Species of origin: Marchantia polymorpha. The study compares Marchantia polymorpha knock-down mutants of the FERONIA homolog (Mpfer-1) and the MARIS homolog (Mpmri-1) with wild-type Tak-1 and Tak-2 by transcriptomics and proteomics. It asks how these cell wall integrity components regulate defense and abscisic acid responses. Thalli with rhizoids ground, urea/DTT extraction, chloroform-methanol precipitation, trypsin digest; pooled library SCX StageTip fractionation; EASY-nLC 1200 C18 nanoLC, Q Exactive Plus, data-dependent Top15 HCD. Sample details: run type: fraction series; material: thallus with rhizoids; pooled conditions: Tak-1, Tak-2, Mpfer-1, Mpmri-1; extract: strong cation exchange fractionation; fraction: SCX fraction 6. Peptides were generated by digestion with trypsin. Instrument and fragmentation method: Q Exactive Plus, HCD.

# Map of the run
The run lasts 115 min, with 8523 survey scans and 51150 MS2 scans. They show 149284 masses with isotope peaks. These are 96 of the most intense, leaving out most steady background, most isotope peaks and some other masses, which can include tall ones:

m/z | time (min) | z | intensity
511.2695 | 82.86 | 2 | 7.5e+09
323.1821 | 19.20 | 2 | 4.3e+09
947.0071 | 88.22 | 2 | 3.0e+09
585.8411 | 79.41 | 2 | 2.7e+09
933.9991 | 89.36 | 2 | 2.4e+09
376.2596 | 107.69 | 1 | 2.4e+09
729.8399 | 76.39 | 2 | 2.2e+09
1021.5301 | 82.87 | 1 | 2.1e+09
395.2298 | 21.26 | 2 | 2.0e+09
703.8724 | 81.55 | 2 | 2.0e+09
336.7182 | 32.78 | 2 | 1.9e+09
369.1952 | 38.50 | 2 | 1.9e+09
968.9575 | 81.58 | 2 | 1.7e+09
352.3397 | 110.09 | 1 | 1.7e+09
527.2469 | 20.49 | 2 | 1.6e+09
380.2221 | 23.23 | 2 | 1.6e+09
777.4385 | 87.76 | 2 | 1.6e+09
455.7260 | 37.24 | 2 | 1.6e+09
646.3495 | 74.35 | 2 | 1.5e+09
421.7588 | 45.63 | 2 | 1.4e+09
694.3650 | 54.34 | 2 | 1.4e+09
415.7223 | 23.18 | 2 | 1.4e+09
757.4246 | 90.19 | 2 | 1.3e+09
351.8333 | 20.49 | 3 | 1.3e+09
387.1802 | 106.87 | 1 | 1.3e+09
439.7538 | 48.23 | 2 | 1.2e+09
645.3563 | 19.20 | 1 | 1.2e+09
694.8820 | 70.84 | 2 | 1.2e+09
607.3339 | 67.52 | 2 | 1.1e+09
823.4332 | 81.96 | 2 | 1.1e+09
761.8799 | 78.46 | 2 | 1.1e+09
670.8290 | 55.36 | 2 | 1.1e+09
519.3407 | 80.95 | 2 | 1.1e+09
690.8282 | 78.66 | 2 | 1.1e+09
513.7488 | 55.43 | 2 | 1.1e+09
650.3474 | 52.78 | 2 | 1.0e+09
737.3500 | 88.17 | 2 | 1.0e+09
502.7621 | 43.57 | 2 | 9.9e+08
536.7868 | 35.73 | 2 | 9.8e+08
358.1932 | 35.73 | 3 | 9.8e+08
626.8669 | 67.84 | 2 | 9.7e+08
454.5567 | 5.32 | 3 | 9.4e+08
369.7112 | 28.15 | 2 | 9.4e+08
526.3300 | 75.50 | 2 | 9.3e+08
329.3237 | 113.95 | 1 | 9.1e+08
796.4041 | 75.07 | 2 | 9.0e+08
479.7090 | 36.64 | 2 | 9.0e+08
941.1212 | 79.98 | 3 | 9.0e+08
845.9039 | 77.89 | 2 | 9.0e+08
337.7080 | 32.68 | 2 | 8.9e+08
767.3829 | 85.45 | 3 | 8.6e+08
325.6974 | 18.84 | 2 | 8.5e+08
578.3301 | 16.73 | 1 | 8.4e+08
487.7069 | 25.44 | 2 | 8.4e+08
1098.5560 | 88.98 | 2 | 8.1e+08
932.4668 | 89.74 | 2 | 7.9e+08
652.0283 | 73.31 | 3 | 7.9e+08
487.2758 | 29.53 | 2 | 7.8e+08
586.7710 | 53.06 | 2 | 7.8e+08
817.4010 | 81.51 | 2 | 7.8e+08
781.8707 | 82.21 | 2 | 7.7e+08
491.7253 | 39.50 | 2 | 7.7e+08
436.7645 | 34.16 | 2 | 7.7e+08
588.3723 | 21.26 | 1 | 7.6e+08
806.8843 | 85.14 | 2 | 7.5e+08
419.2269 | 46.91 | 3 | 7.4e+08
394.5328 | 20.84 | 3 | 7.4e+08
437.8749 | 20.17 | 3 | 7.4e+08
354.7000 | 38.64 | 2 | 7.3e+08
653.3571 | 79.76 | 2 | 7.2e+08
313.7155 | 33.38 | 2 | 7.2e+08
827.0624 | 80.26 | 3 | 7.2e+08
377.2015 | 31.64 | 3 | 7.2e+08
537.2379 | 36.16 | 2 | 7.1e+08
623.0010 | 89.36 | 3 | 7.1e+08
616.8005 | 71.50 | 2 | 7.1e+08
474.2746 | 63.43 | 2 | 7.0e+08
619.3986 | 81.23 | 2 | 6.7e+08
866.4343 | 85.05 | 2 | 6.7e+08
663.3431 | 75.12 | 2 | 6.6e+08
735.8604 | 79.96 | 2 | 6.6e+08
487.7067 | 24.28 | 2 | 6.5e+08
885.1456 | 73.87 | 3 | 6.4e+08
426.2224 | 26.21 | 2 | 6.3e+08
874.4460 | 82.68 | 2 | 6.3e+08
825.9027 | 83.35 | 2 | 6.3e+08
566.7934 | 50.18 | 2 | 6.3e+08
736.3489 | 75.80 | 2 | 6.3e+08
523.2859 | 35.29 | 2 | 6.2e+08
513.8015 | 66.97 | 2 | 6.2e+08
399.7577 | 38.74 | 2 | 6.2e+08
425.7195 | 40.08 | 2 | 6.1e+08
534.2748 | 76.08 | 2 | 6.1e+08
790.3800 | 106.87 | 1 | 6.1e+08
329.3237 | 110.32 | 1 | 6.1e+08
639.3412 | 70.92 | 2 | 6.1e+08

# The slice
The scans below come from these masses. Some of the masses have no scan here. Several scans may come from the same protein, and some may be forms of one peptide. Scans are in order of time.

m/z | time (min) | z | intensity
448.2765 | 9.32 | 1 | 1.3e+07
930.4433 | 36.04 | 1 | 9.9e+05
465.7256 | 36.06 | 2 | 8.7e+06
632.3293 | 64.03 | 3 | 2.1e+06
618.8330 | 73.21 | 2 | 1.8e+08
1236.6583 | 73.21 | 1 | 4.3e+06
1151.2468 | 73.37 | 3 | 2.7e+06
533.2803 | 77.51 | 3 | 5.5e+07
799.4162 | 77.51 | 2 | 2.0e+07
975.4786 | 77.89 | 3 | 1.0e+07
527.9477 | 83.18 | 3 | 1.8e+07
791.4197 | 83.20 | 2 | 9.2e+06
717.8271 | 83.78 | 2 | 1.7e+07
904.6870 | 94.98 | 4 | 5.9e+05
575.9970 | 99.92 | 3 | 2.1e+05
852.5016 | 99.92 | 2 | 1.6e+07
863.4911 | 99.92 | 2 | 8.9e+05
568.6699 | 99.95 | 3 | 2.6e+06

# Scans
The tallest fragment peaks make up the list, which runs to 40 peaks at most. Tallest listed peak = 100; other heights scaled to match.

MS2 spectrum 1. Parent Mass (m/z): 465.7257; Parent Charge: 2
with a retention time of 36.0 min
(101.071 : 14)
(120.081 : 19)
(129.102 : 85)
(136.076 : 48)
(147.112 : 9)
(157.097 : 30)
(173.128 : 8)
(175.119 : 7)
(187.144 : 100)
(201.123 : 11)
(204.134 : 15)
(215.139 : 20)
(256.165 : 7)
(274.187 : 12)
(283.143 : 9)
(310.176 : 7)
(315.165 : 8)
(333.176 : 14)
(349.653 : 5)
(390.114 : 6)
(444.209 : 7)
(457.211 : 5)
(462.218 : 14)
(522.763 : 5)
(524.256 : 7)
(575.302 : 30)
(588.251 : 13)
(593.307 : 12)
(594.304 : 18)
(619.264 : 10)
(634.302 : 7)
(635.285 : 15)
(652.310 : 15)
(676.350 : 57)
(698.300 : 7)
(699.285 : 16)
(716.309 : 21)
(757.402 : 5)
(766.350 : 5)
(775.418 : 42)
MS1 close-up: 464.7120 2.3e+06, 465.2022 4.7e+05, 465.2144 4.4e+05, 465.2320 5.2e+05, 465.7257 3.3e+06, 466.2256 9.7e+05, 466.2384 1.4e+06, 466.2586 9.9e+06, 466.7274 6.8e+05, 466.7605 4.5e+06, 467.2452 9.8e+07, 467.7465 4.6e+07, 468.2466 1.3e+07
Identified fragments:
m/z 147.11: y1 +K
m/z 310.18: y2 +Y
m/z 457.21: y3 +M(+15.99)
m/z 588.25: y4 +M
m/z 716.31: y5 +Q
m/z 215.14: b2 +TL
m/z 129.10: y1-H2O
m/z 524.26: y4-CH4SO
m/z 652.31: y5-CH4SO
m/z 699.29: y5-NH3
m/z 187.14: a2
m/z 101.07: immonium Q
m/z 136.08: immonium Y
Peptide call: TLQMM(+15.99)YK
ID confidence: 0.95
From: Phospholipase D (Mp_3g10710, A0AAF6AZG3)

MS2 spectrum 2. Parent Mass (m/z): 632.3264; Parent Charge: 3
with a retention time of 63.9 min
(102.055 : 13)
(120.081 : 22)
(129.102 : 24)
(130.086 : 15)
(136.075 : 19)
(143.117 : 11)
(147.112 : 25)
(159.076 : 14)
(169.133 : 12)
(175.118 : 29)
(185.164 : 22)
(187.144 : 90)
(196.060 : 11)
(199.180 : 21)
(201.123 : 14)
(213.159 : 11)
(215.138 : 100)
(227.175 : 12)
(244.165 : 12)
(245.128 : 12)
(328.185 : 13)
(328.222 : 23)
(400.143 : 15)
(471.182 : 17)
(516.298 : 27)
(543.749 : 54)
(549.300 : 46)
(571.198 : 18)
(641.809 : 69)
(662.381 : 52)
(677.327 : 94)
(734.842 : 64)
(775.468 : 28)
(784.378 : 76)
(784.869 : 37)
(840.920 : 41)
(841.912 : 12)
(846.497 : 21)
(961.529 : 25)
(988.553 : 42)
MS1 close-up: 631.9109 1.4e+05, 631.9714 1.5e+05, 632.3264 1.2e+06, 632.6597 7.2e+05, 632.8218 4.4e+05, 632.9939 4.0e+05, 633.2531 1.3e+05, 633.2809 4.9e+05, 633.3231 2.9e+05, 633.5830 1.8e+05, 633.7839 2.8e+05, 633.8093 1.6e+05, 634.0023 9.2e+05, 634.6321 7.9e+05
Identified fragments:
m/z 175.12: y1 +R
m/z 516.30: y4 +GQR
m/z 543.75: y10²⁺
m/z 641.81: y12²⁺ +PV
m/z 677.33: y13²⁺ +A
m/z 734.84: y14²⁺ +D
m/z 784.38: y15²⁺ +V
m/z 840.92: y16²⁺ +I
m/z 215.14: b2 +TL
m/z 328.22: b3 +I
m/z 187.14: a2
m/z 185.16: int. IV-CO
m/z 199.18: int. LI-CO
m/z 213.16: int. IV
m/z 227.18: int. LI
m/z 328.19: int. IVD
m/z 571.20: int. PGGDED
m/z 102.06: immonium E
Peptide call: TLIVDAPVPGGDEDGQRR
ID confidence: 0.90
From: Phospholipase D (Mp_3g10710, A0AAF6AZG3)

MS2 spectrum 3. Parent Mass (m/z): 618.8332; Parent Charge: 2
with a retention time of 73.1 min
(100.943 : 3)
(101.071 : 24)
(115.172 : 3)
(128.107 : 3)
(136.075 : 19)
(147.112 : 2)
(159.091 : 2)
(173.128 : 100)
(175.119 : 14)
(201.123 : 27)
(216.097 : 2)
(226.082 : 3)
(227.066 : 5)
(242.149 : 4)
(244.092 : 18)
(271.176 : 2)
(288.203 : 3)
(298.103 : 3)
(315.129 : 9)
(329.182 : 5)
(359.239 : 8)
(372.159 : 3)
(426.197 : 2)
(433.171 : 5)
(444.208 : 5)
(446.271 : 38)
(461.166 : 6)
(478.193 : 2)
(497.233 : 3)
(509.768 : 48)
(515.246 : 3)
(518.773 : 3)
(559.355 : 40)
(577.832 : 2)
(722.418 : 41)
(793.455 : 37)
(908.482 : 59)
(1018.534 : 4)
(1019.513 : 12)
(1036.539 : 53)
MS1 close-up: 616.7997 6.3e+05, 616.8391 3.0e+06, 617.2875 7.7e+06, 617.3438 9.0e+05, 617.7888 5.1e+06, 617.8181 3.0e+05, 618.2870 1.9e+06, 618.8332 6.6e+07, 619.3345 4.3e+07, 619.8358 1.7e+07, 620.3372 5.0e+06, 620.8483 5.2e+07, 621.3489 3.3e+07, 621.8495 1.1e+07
Identified fragments:
m/z 175.12: y1 +R
m/z 288.20: y2 +I
m/z 359.24: y3 +A
m/z 446.27: y4 +S
m/z 559.36: y5 +I
m/z 722.42: y6 +Y
m/z 793.46: y7 +A
m/z 908.48: y8 +D
m/z 1036.54: y9 +Q
m/z 518.77: y9²⁺
m/z 201.12: b2 +SI
m/z 329.18: b3 +Q
m/z 444.21: b4 +D
m/z 515.25: b5 +A
m/z 271.18: y2-NH3
m/z 1018.53: y9-H2O
m/z 1019.51: y9-NH3
m/z 509.77: y9-H2O²⁺
m/z 426.20: b4-H2O
m/z 497.23: b5-H2O
m/z 173.13: a2
m/z 216.10: int. QD-CO
m/z 242.15: int. IQ
m/z 244.09: int. QD
m/z 315.13: int. QDA
m/z 478.19: int. QDAY
m/z 101.07: immonium Q
m/z 136.08: immonium Y
Peptide call: SIQDAYISAIR
ID confidence: 0.99
From: Phospholipase D (Mp_3g10710, A0AAF6AZG3)

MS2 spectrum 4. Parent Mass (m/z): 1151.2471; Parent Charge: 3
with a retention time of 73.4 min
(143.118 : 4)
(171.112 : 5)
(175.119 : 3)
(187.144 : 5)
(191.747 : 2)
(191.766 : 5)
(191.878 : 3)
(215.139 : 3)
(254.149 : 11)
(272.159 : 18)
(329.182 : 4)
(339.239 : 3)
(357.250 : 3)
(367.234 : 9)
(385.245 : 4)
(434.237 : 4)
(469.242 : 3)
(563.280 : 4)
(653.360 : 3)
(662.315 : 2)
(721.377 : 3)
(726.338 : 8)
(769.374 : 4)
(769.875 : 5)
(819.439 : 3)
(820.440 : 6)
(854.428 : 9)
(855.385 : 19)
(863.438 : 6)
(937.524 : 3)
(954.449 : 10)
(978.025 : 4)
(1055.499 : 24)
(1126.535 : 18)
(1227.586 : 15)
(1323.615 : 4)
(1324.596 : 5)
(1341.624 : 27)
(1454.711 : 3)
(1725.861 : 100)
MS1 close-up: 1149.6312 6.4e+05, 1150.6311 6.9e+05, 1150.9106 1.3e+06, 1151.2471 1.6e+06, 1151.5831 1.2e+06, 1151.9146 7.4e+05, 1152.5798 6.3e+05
Identified fragments:
m/z 175.12: y1 +R
m/z 1725.86: b15
m/z 863.44: b15²⁺
m/z 1324.60: b11-H2O
m/z 769.37: b13-H2O²⁺
m/z 769.88: b13-NH3²⁺
m/z 854.43: b15-H2O²⁺
Peptide call: EPWHDIHAQVEGRVAWDILYNFEQRWR with an M+1 precursor
ID confidence: 0.25
From: Phospholipase D (Mp_3g10710, A0AAF6AZG3), if the peptide is right

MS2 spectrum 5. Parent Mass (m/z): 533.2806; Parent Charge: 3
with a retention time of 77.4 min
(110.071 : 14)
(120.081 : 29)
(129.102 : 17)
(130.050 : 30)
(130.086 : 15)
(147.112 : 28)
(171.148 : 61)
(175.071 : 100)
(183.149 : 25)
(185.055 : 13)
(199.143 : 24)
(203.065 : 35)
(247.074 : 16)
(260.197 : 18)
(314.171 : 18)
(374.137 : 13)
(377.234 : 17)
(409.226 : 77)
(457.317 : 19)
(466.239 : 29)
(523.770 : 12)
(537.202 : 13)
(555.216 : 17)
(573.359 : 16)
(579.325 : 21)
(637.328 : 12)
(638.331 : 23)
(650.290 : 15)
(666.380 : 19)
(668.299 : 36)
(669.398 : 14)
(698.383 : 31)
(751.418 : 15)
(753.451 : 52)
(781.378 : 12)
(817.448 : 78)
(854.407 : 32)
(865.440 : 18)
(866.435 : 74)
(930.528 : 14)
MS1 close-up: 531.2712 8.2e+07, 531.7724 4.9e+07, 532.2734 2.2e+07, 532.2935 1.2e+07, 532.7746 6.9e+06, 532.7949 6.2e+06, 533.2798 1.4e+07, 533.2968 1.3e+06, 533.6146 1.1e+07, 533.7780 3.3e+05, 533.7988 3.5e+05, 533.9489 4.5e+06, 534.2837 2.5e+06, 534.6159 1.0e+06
Identified fragments:
m/z 147.11: y1 +K
m/z 260.20: y2 +L
m/z 573.36: y5 +ELA
m/z 817.45: y7 +PM(+15.99)
m/z 409.23: y7²⁺
m/z 930.53: y8 +I
m/z 698.38: y13²⁺
m/z 203.07: b2 +DS
m/z 555.22: b6
m/z 668.30: b7 +L
m/z 781.38: b8 +I
m/z 129.10: y1-H2O
m/z 130.09: y1-NH3
m/z 753.45: y7-CH4SO
m/z 666.38: y13-CH4SO²⁺
m/z 185.06: b2-H2O
m/z 537.20: b6-H2O
m/z 650.29: b7-H2O
m/z 175.07: a2
m/z 314.17: int. ELA
m/z 374.14: int. PM(+15.99)E
m/z 110.07: immonium H
Peptide call: DSGASHLIPM(+15.99)ELALK
ID confidence: 0.99
From: Phospholipase D (Mp_3g10710, A0AAF6AZG3)

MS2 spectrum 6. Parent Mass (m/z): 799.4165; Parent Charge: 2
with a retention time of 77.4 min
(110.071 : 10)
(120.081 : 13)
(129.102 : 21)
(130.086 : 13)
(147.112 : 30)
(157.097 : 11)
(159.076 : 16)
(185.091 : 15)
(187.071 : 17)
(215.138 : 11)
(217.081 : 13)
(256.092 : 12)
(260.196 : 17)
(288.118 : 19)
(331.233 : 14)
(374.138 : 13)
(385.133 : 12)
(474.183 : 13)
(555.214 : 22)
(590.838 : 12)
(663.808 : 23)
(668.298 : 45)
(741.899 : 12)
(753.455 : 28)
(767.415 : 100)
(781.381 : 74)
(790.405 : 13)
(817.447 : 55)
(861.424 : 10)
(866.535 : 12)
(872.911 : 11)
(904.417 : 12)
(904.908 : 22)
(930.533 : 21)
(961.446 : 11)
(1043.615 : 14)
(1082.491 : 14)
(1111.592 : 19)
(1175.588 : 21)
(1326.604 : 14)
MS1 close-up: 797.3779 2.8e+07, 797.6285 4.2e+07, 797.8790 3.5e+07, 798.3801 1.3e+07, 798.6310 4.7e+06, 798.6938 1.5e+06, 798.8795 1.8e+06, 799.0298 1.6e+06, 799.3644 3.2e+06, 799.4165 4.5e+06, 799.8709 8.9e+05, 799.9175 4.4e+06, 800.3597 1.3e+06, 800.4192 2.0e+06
The same neutral mass as scan 5, at another charge and at about the same time. Recurring here: that scan's b6, b7, b8, y1, y2, y7 and y8.
Identified fragments:
m/z 147.11: y1 +K
m/z 260.20: y2 +L
m/z 331.23: y3 +A
m/z 817.45: y7
m/z 930.53: y8 +I
m/z 1043.62: y9 +L
m/z 590.84: y10²⁺ +H
m/z 741.90: y14²⁺
m/z 555.21: b6
m/z 668.30: b7 +L
m/z 781.38: b8 +I
m/z 129.10: y1-H2O
m/z 130.09: y1-NH3
m/z 866.54: y8-CH4SO
m/z 767.42: precursor-CH4SO²⁺
m/z 790.41: precursor-H2O²⁺
m/z 159.08: int. AS
m/z 374.14: int. PM(+15.99)E
m/z 110.07: immonium H
Peptide call: DSGASHLIPM(+15.99)ELALK
ID confidence: 0.98
From: Phospholipase D (Mp_3g10710, A0AAF6AZG3)

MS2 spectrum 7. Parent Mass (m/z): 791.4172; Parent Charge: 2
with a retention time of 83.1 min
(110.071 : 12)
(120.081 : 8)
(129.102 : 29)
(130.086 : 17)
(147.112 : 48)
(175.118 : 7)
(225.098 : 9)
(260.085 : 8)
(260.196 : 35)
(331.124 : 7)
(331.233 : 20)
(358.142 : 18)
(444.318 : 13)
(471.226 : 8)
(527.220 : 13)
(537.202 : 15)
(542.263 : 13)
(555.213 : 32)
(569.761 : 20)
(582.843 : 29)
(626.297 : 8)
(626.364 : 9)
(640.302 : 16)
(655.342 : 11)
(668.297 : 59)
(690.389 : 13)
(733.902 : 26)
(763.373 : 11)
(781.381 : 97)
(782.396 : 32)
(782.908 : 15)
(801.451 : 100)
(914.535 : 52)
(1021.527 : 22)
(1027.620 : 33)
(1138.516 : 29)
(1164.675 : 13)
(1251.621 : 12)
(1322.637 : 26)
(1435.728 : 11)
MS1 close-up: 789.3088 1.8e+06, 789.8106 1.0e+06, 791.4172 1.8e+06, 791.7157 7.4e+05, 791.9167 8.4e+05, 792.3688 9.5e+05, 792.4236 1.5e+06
Compared with scan 6, the neutral mass is about 16.00 Da lighter. Recurring here: that scan's b6, b7, b8, y1, y2 and y3. Moved by the same mass, divided by the ion's charge: scan 6's y7 to 801.45, y8 to 914.54, y9 to 1027.62, y10²⁺ to 582.84, y14²⁺ to 733.90.
Identified fragments:
m/z 147.11: y1 +K
m/z 260.20: y2 +L
m/z 331.23: y3 +A
m/z 444.32: y4 +L
m/z 801.45: y7 +PME
m/z 914.54: y8 +I
m/z 1027.62: y9 +L
m/z 1164.68: y10 +H
m/z 582.84: y10²⁺
m/z 626.36: y11²⁺ +S
m/z 690.39: y13²⁺ +GA
m/z 733.90: y14²⁺ +S
m/z 260.09: b3 +DSG
m/z 331.12: b4 +A
m/z 555.21: b6 +SH
m/z 668.30: b7 +L
m/z 781.38: b8 +I
m/z 1138.52: b11 +PME
m/z 569.76: b11²⁺
m/z 626.30: b12²⁺ +L
m/z 1322.64: b13 +A
m/z 1435.73: b14 +L
m/z 129.10: y1-H2O
m/z 130.09: y1-NH3
m/z 537.20: b6-H2O
m/z 763.37: b8-H2O
m/z 527.22: a6
m/z 640.30: a7
m/z 782.91: precursor-NH3²⁺
m/z 225.10: int. SH
m/z 358.14: int. PME
m/z 471.23: int. IPME
m/z 542.26: int. PMELA
m/z 655.34: int. PMELAL
m/z 110.07: immonium H
Peptide call: DSGASHLIPMELALK
ID confidence: 0.99
From: Phospholipase D (Mp_3g10710, A0AAF6AZG3)

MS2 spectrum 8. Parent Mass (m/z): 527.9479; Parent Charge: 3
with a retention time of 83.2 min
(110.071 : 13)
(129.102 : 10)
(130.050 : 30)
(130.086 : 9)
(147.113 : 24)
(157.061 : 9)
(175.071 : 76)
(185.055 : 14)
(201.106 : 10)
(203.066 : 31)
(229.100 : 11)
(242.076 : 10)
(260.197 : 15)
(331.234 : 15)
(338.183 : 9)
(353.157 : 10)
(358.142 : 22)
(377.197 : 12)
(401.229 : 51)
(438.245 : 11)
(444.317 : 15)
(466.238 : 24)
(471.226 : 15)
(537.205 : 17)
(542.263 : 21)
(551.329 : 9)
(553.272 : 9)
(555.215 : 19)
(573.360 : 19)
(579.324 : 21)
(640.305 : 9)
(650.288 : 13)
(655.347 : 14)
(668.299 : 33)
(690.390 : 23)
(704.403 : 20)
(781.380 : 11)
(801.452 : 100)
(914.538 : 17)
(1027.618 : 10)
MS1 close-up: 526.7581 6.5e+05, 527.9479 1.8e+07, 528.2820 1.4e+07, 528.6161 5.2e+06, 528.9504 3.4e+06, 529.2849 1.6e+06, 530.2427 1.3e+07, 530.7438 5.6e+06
Same neutral mass as scan 7, in a different charge state and at about the same time. The peaks in common include scan 7's y1, y2, y3, y4, y7, y8, y9 and y13²⁺.
Identified fragments:
m/z 147.11: y1 +K
m/z 260.20: y2 +L
m/z 331.23: y3 +A
m/z 444.32: y4 +L
m/z 573.36: y5 +E
m/z 704.40: y6 +M
m/z 801.45: y7 +P
m/z 401.23: y7²⁺
m/z 914.54: y8 +I
m/z 1027.62: y9 +L
m/z 690.39: y13²⁺
m/z 203.07: b2 +DS
m/z 555.22: b6
m/z 668.30: b7 +L
m/z 781.38: b8 +I
m/z 129.10: y1-H2O
m/z 130.09: y1-NH3
m/z 185.06: b2-H2O
m/z 242.08: b3-H2O
m/z 537.21: b6-H2O
m/z 650.29: b7-H2O
m/z 175.07: a2
m/z 640.31: a7
m/z 201.11: int. PM-CO
m/z 229.10: int. PM
m/z 338.18: int. SHL
m/z 353.16: int. GASH
m/z 358.14: int. PME
m/z 471.23: int. IPME
m/z 542.26: int. PMELA
m/z 655.35: int. PMELAL
m/z 110.07: immonium H
Peptide call: DSGASHLIPMELALK
ID confidence: 0.99
From: Phospholipase D (Mp_3g10710, A0AAF6AZG3)

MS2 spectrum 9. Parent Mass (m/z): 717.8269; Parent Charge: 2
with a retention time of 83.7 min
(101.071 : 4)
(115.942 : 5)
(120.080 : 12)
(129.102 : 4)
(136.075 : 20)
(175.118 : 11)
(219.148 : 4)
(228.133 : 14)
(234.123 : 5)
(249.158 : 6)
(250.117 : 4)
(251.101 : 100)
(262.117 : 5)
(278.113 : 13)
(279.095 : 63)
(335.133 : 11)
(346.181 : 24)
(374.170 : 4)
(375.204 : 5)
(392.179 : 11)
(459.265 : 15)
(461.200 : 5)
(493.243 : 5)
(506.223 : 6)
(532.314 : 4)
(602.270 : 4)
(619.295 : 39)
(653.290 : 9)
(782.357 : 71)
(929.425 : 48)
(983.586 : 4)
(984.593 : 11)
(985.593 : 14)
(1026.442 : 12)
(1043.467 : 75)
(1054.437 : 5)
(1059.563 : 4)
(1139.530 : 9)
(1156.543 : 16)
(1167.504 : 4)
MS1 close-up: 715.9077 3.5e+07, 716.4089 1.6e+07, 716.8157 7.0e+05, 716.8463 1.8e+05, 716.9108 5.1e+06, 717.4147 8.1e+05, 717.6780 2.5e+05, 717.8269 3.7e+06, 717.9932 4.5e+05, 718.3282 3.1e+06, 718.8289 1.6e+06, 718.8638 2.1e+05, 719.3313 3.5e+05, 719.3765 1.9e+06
Identified fragments:
m/z 175.12: y1 +R
m/z 346.18: y3 +GN
m/z 459.27: y4 +L
m/z 619.30: y5 +C(+57.02)
m/z 782.36: y6 +Y
m/z 929.43: y7 +F
m/z 1043.47: y8 +N
m/z 1156.54: y9 +L
m/z 279.10: b2 +DY
m/z 392.18: b3 +L
m/z 506.22: b4 +N
m/z 653.29: b5 +F
m/z 602.27: y5-NH3
m/z 1026.44: y8-NH3
m/z 1139.53: y9-NH3
m/z 374.17: b3-H2O
m/z 251.10: a2
m/z 228.13: int. LN
m/z 234.12: int. NF-CO
m/z 262.12: int. NF
m/z 375.20: int. LNF
m/z 120.08: immonium F
m/z 136.08: immonium Y
Peptide call: DYLNFYC(+57.02)LGNR
ID confidence: 0.99
From: Phospholipase D (Mp_3g10710, A0AAF6AZG3)

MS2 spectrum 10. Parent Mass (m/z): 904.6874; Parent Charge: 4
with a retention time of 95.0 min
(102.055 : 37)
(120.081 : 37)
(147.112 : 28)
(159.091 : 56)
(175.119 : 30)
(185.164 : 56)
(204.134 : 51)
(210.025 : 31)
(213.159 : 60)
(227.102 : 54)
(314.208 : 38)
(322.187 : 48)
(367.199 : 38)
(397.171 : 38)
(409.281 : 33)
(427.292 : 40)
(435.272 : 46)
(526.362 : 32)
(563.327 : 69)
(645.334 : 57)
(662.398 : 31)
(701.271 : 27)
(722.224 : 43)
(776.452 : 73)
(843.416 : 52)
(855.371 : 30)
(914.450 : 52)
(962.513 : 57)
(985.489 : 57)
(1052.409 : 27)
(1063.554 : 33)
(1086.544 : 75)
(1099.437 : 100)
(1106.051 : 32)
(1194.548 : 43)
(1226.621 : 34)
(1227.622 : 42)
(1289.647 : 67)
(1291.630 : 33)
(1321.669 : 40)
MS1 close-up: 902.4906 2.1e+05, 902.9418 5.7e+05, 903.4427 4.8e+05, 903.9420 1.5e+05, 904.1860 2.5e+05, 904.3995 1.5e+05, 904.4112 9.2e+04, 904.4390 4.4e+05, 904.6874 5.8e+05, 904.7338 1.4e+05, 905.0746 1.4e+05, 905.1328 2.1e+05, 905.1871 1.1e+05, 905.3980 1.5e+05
Identified fragments:
m/z 175.12: y1 +R
m/z 322.19: y2 +F
m/z 435.27: y3 +L
m/z 563.33: y4 +Q
m/z 662.40: y5 +V
m/z 776.45: y6 +N
m/z 962.51: y7 +W
m/z 1063.55: y8 +T
m/z 1289.65: y10 +PE
m/z 645.33: y10²⁺
m/z 1194.55: y20²⁺
m/z 213.16: b2 +LV
m/z 314.21: b3 +T
m/z 427.29: b4 +I
m/z 526.36: b5 +V
m/z 1226.62: b11
m/z 409.28: b4-H2O
m/z 185.16: a2
m/z 227.10: int. PE
m/z 397.17: int. DPPS
m/z 102.06: immonium E
m/z 120.08: immonium F
m/z 159.09: immonium W
m/z 1227.62: b11 M+1
Peptide call: LVTIVDQNDIDPPSDVTEEEDPETWNVQLFR with an M+2 precursor
ID confidence: 0.90
From: Phospholipase D (Mp_3g10710, A0AAF6AZG3)

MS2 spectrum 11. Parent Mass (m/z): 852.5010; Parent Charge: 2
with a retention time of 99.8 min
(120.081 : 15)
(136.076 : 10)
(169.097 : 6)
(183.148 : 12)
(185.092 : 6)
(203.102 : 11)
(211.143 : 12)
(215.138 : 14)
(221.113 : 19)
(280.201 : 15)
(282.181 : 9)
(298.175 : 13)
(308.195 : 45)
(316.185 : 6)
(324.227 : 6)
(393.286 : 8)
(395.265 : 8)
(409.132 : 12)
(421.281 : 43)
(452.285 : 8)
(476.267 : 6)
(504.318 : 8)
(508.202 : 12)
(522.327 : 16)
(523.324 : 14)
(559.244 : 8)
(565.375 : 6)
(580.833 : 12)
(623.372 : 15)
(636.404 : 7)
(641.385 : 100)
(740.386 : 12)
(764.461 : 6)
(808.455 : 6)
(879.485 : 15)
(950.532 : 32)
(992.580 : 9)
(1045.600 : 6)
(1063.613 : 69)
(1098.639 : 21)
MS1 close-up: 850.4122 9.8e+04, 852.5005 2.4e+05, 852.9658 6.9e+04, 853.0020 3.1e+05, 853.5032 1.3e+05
Identified fragments:
m/z 221.11: y2 +TT
m/z 641.39: y6
m/z 169.10: b2 +AP
m/z 282.18: b3 +I
m/z 395.27: b4 +L
m/z 452.29: b5 +G
m/z 523.32: b6 +A
m/z 636.40: b7 +L
m/z 764.46: b8 +Q
m/z 879.49: b9 +D
m/z 950.53: b10 +A
m/z 1063.61: b11 +L
m/z 203.10: y2-H2O
m/z 316.19: y3-H2O
m/z 623.37: y6-H2O
m/z 1045.60: b11-H2O
m/z 183.15: int. PI-CO
m/z 211.14: int. PI
m/z 215.14: int. LT
m/z 308.20: int. LPP
m/z 324.23: int. PIL
m/z 421.28: int. LPPI
m/z 522.33: int. PPILT
Peptide call: APILGALQDALPPILTT
ID confidence: 0.99
From: Phospholipase D (Mp_3g10710, A0AAF6AZG3)

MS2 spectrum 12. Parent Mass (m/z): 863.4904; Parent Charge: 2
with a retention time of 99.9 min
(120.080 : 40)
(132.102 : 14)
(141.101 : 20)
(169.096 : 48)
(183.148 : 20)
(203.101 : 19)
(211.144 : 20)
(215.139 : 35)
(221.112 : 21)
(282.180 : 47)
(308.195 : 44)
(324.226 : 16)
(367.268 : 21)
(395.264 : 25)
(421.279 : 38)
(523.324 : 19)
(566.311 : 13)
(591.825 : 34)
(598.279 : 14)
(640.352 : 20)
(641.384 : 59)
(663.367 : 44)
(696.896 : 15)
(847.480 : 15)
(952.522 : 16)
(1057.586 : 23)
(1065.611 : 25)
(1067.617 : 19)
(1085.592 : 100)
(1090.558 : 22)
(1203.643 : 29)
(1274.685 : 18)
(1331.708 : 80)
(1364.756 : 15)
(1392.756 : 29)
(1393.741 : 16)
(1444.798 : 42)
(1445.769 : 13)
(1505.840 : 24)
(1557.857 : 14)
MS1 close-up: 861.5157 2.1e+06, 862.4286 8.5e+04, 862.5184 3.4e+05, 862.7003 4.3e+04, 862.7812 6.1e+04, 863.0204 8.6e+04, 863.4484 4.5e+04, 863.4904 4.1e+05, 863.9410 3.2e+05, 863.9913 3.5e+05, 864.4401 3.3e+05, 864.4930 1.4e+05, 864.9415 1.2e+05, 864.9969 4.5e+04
Compared with scan 11, the neutral mass is about 21.98 Da heavier. Recurring here: that scan's b2, b3, b4, b6, y2 and y6. Shifted by that mass: that scan's b11 to 1085.59.
Identified fragments:
m/z 221.11: y2 +TT
m/z 641.38: y6
m/z 1090.56: y10
m/z 1203.64: y11 +L
m/z 1274.69: y12 +A
m/z 1331.71: y13 +G
m/z 1444.80: y14 +L
m/z 1557.86: y15 +I
m/z 169.10: b2 +AP
m/z 282.18: b3 +I
m/z 395.26: b4 +L
m/z 523.32: b6 +GA
m/z 1085.59: b11
m/z 1505.84: b15
m/z 203.10: y2-H2O
m/z 141.10: a2
m/z 367.27: a4
m/z 183.15: int. PI-CO
m/z 211.14: int. PI
m/z 215.14: int. LT
m/z 308.20: int. LPP
m/z 324.23: int. PIL
m/z 421.28: int. LPPI
Peptide call: APILGALQDALPPILTT with a sodium ion in place of a proton (+21.982 Da); the site is not settled
ID confidence: 0.90
From: Phospholipase D (Mp_3g10710, A0AAF6AZG3)

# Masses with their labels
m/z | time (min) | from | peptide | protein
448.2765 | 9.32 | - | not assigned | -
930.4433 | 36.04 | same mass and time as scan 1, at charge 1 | TLQMM(+15.99)YK | Phospholipase D (A0AAF6AZG3)
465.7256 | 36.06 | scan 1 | TLQMM(+15.99)YK | Phospholipase D (A0AAF6AZG3)
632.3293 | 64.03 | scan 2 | TLIVDAPVPGGDEDGQRR | Phospholipase D (A0AAF6AZG3)
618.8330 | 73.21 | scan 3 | SIQDAYISAIR | Phospholipase D (A0AAF6AZG3)
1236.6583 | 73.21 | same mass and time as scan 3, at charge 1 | SIQDAYISAIR | Phospholipase D (A0AAF6AZG3)
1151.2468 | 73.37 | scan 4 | EPWHDIHAQVEGRVAWDILYNFEQRWR with an M+1 precursor (only a guess) | Phospholipase D (A0AAF6AZG3), if the peptide is right
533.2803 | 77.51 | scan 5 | DSGASHLIPM(+15.99)ELALK | Phospholipase D (A0AAF6AZG3)
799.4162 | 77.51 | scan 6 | DSGASHLIPM(+15.99)ELALK | Phospholipase D (A0AAF6AZG3)
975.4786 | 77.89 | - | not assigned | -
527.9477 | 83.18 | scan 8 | DSGASHLIPMELALK | Phospholipase D (A0AAF6AZG3)
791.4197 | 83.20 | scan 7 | DSGASHLIPMELALK | Phospholipase D (A0AAF6AZG3)
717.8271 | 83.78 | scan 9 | DYLNFYC(+57.02)LGNR | Phospholipase D (A0AAF6AZG3)
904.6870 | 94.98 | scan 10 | LVTIVDQNDIDPPSDVTEEEDPETWNVQLFR with an M+2 precursor | Phospholipase D (A0AAF6AZG3)
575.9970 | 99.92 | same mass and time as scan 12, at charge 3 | APILGALQDALPPILTT and a sodium ion in place of a proton (+21.982 Da), position not fixed by the fragments | Phospholipase D (A0AAF6AZG3)
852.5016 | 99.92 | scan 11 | APILGALQDALPPILTT | Phospholipase D (A0AAF6AZG3)
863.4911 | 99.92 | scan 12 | APILGALQDALPPILTT, carrying a sodium ion in place of a proton (+21.982 Da) at an undetermined site | Phospholipase D (A0AAF6AZG3)
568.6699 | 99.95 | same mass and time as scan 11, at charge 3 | APILGALQDALPPILTT | Phospholipase D (A0AAF6AZG3)

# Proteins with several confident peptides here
- Scans 1, 2, 3, 5, 6, 7, 8, 9, 10, 11 and 12: 7 peptides of Phospholipase D (Mp_3g10710, A0AAF6AZG3). These scans cover residues 340-357, 445-475, 507-517, 542-556, 596-602, 619-629 and 796-812 of its 812 residues. Scan 4 may belong here too.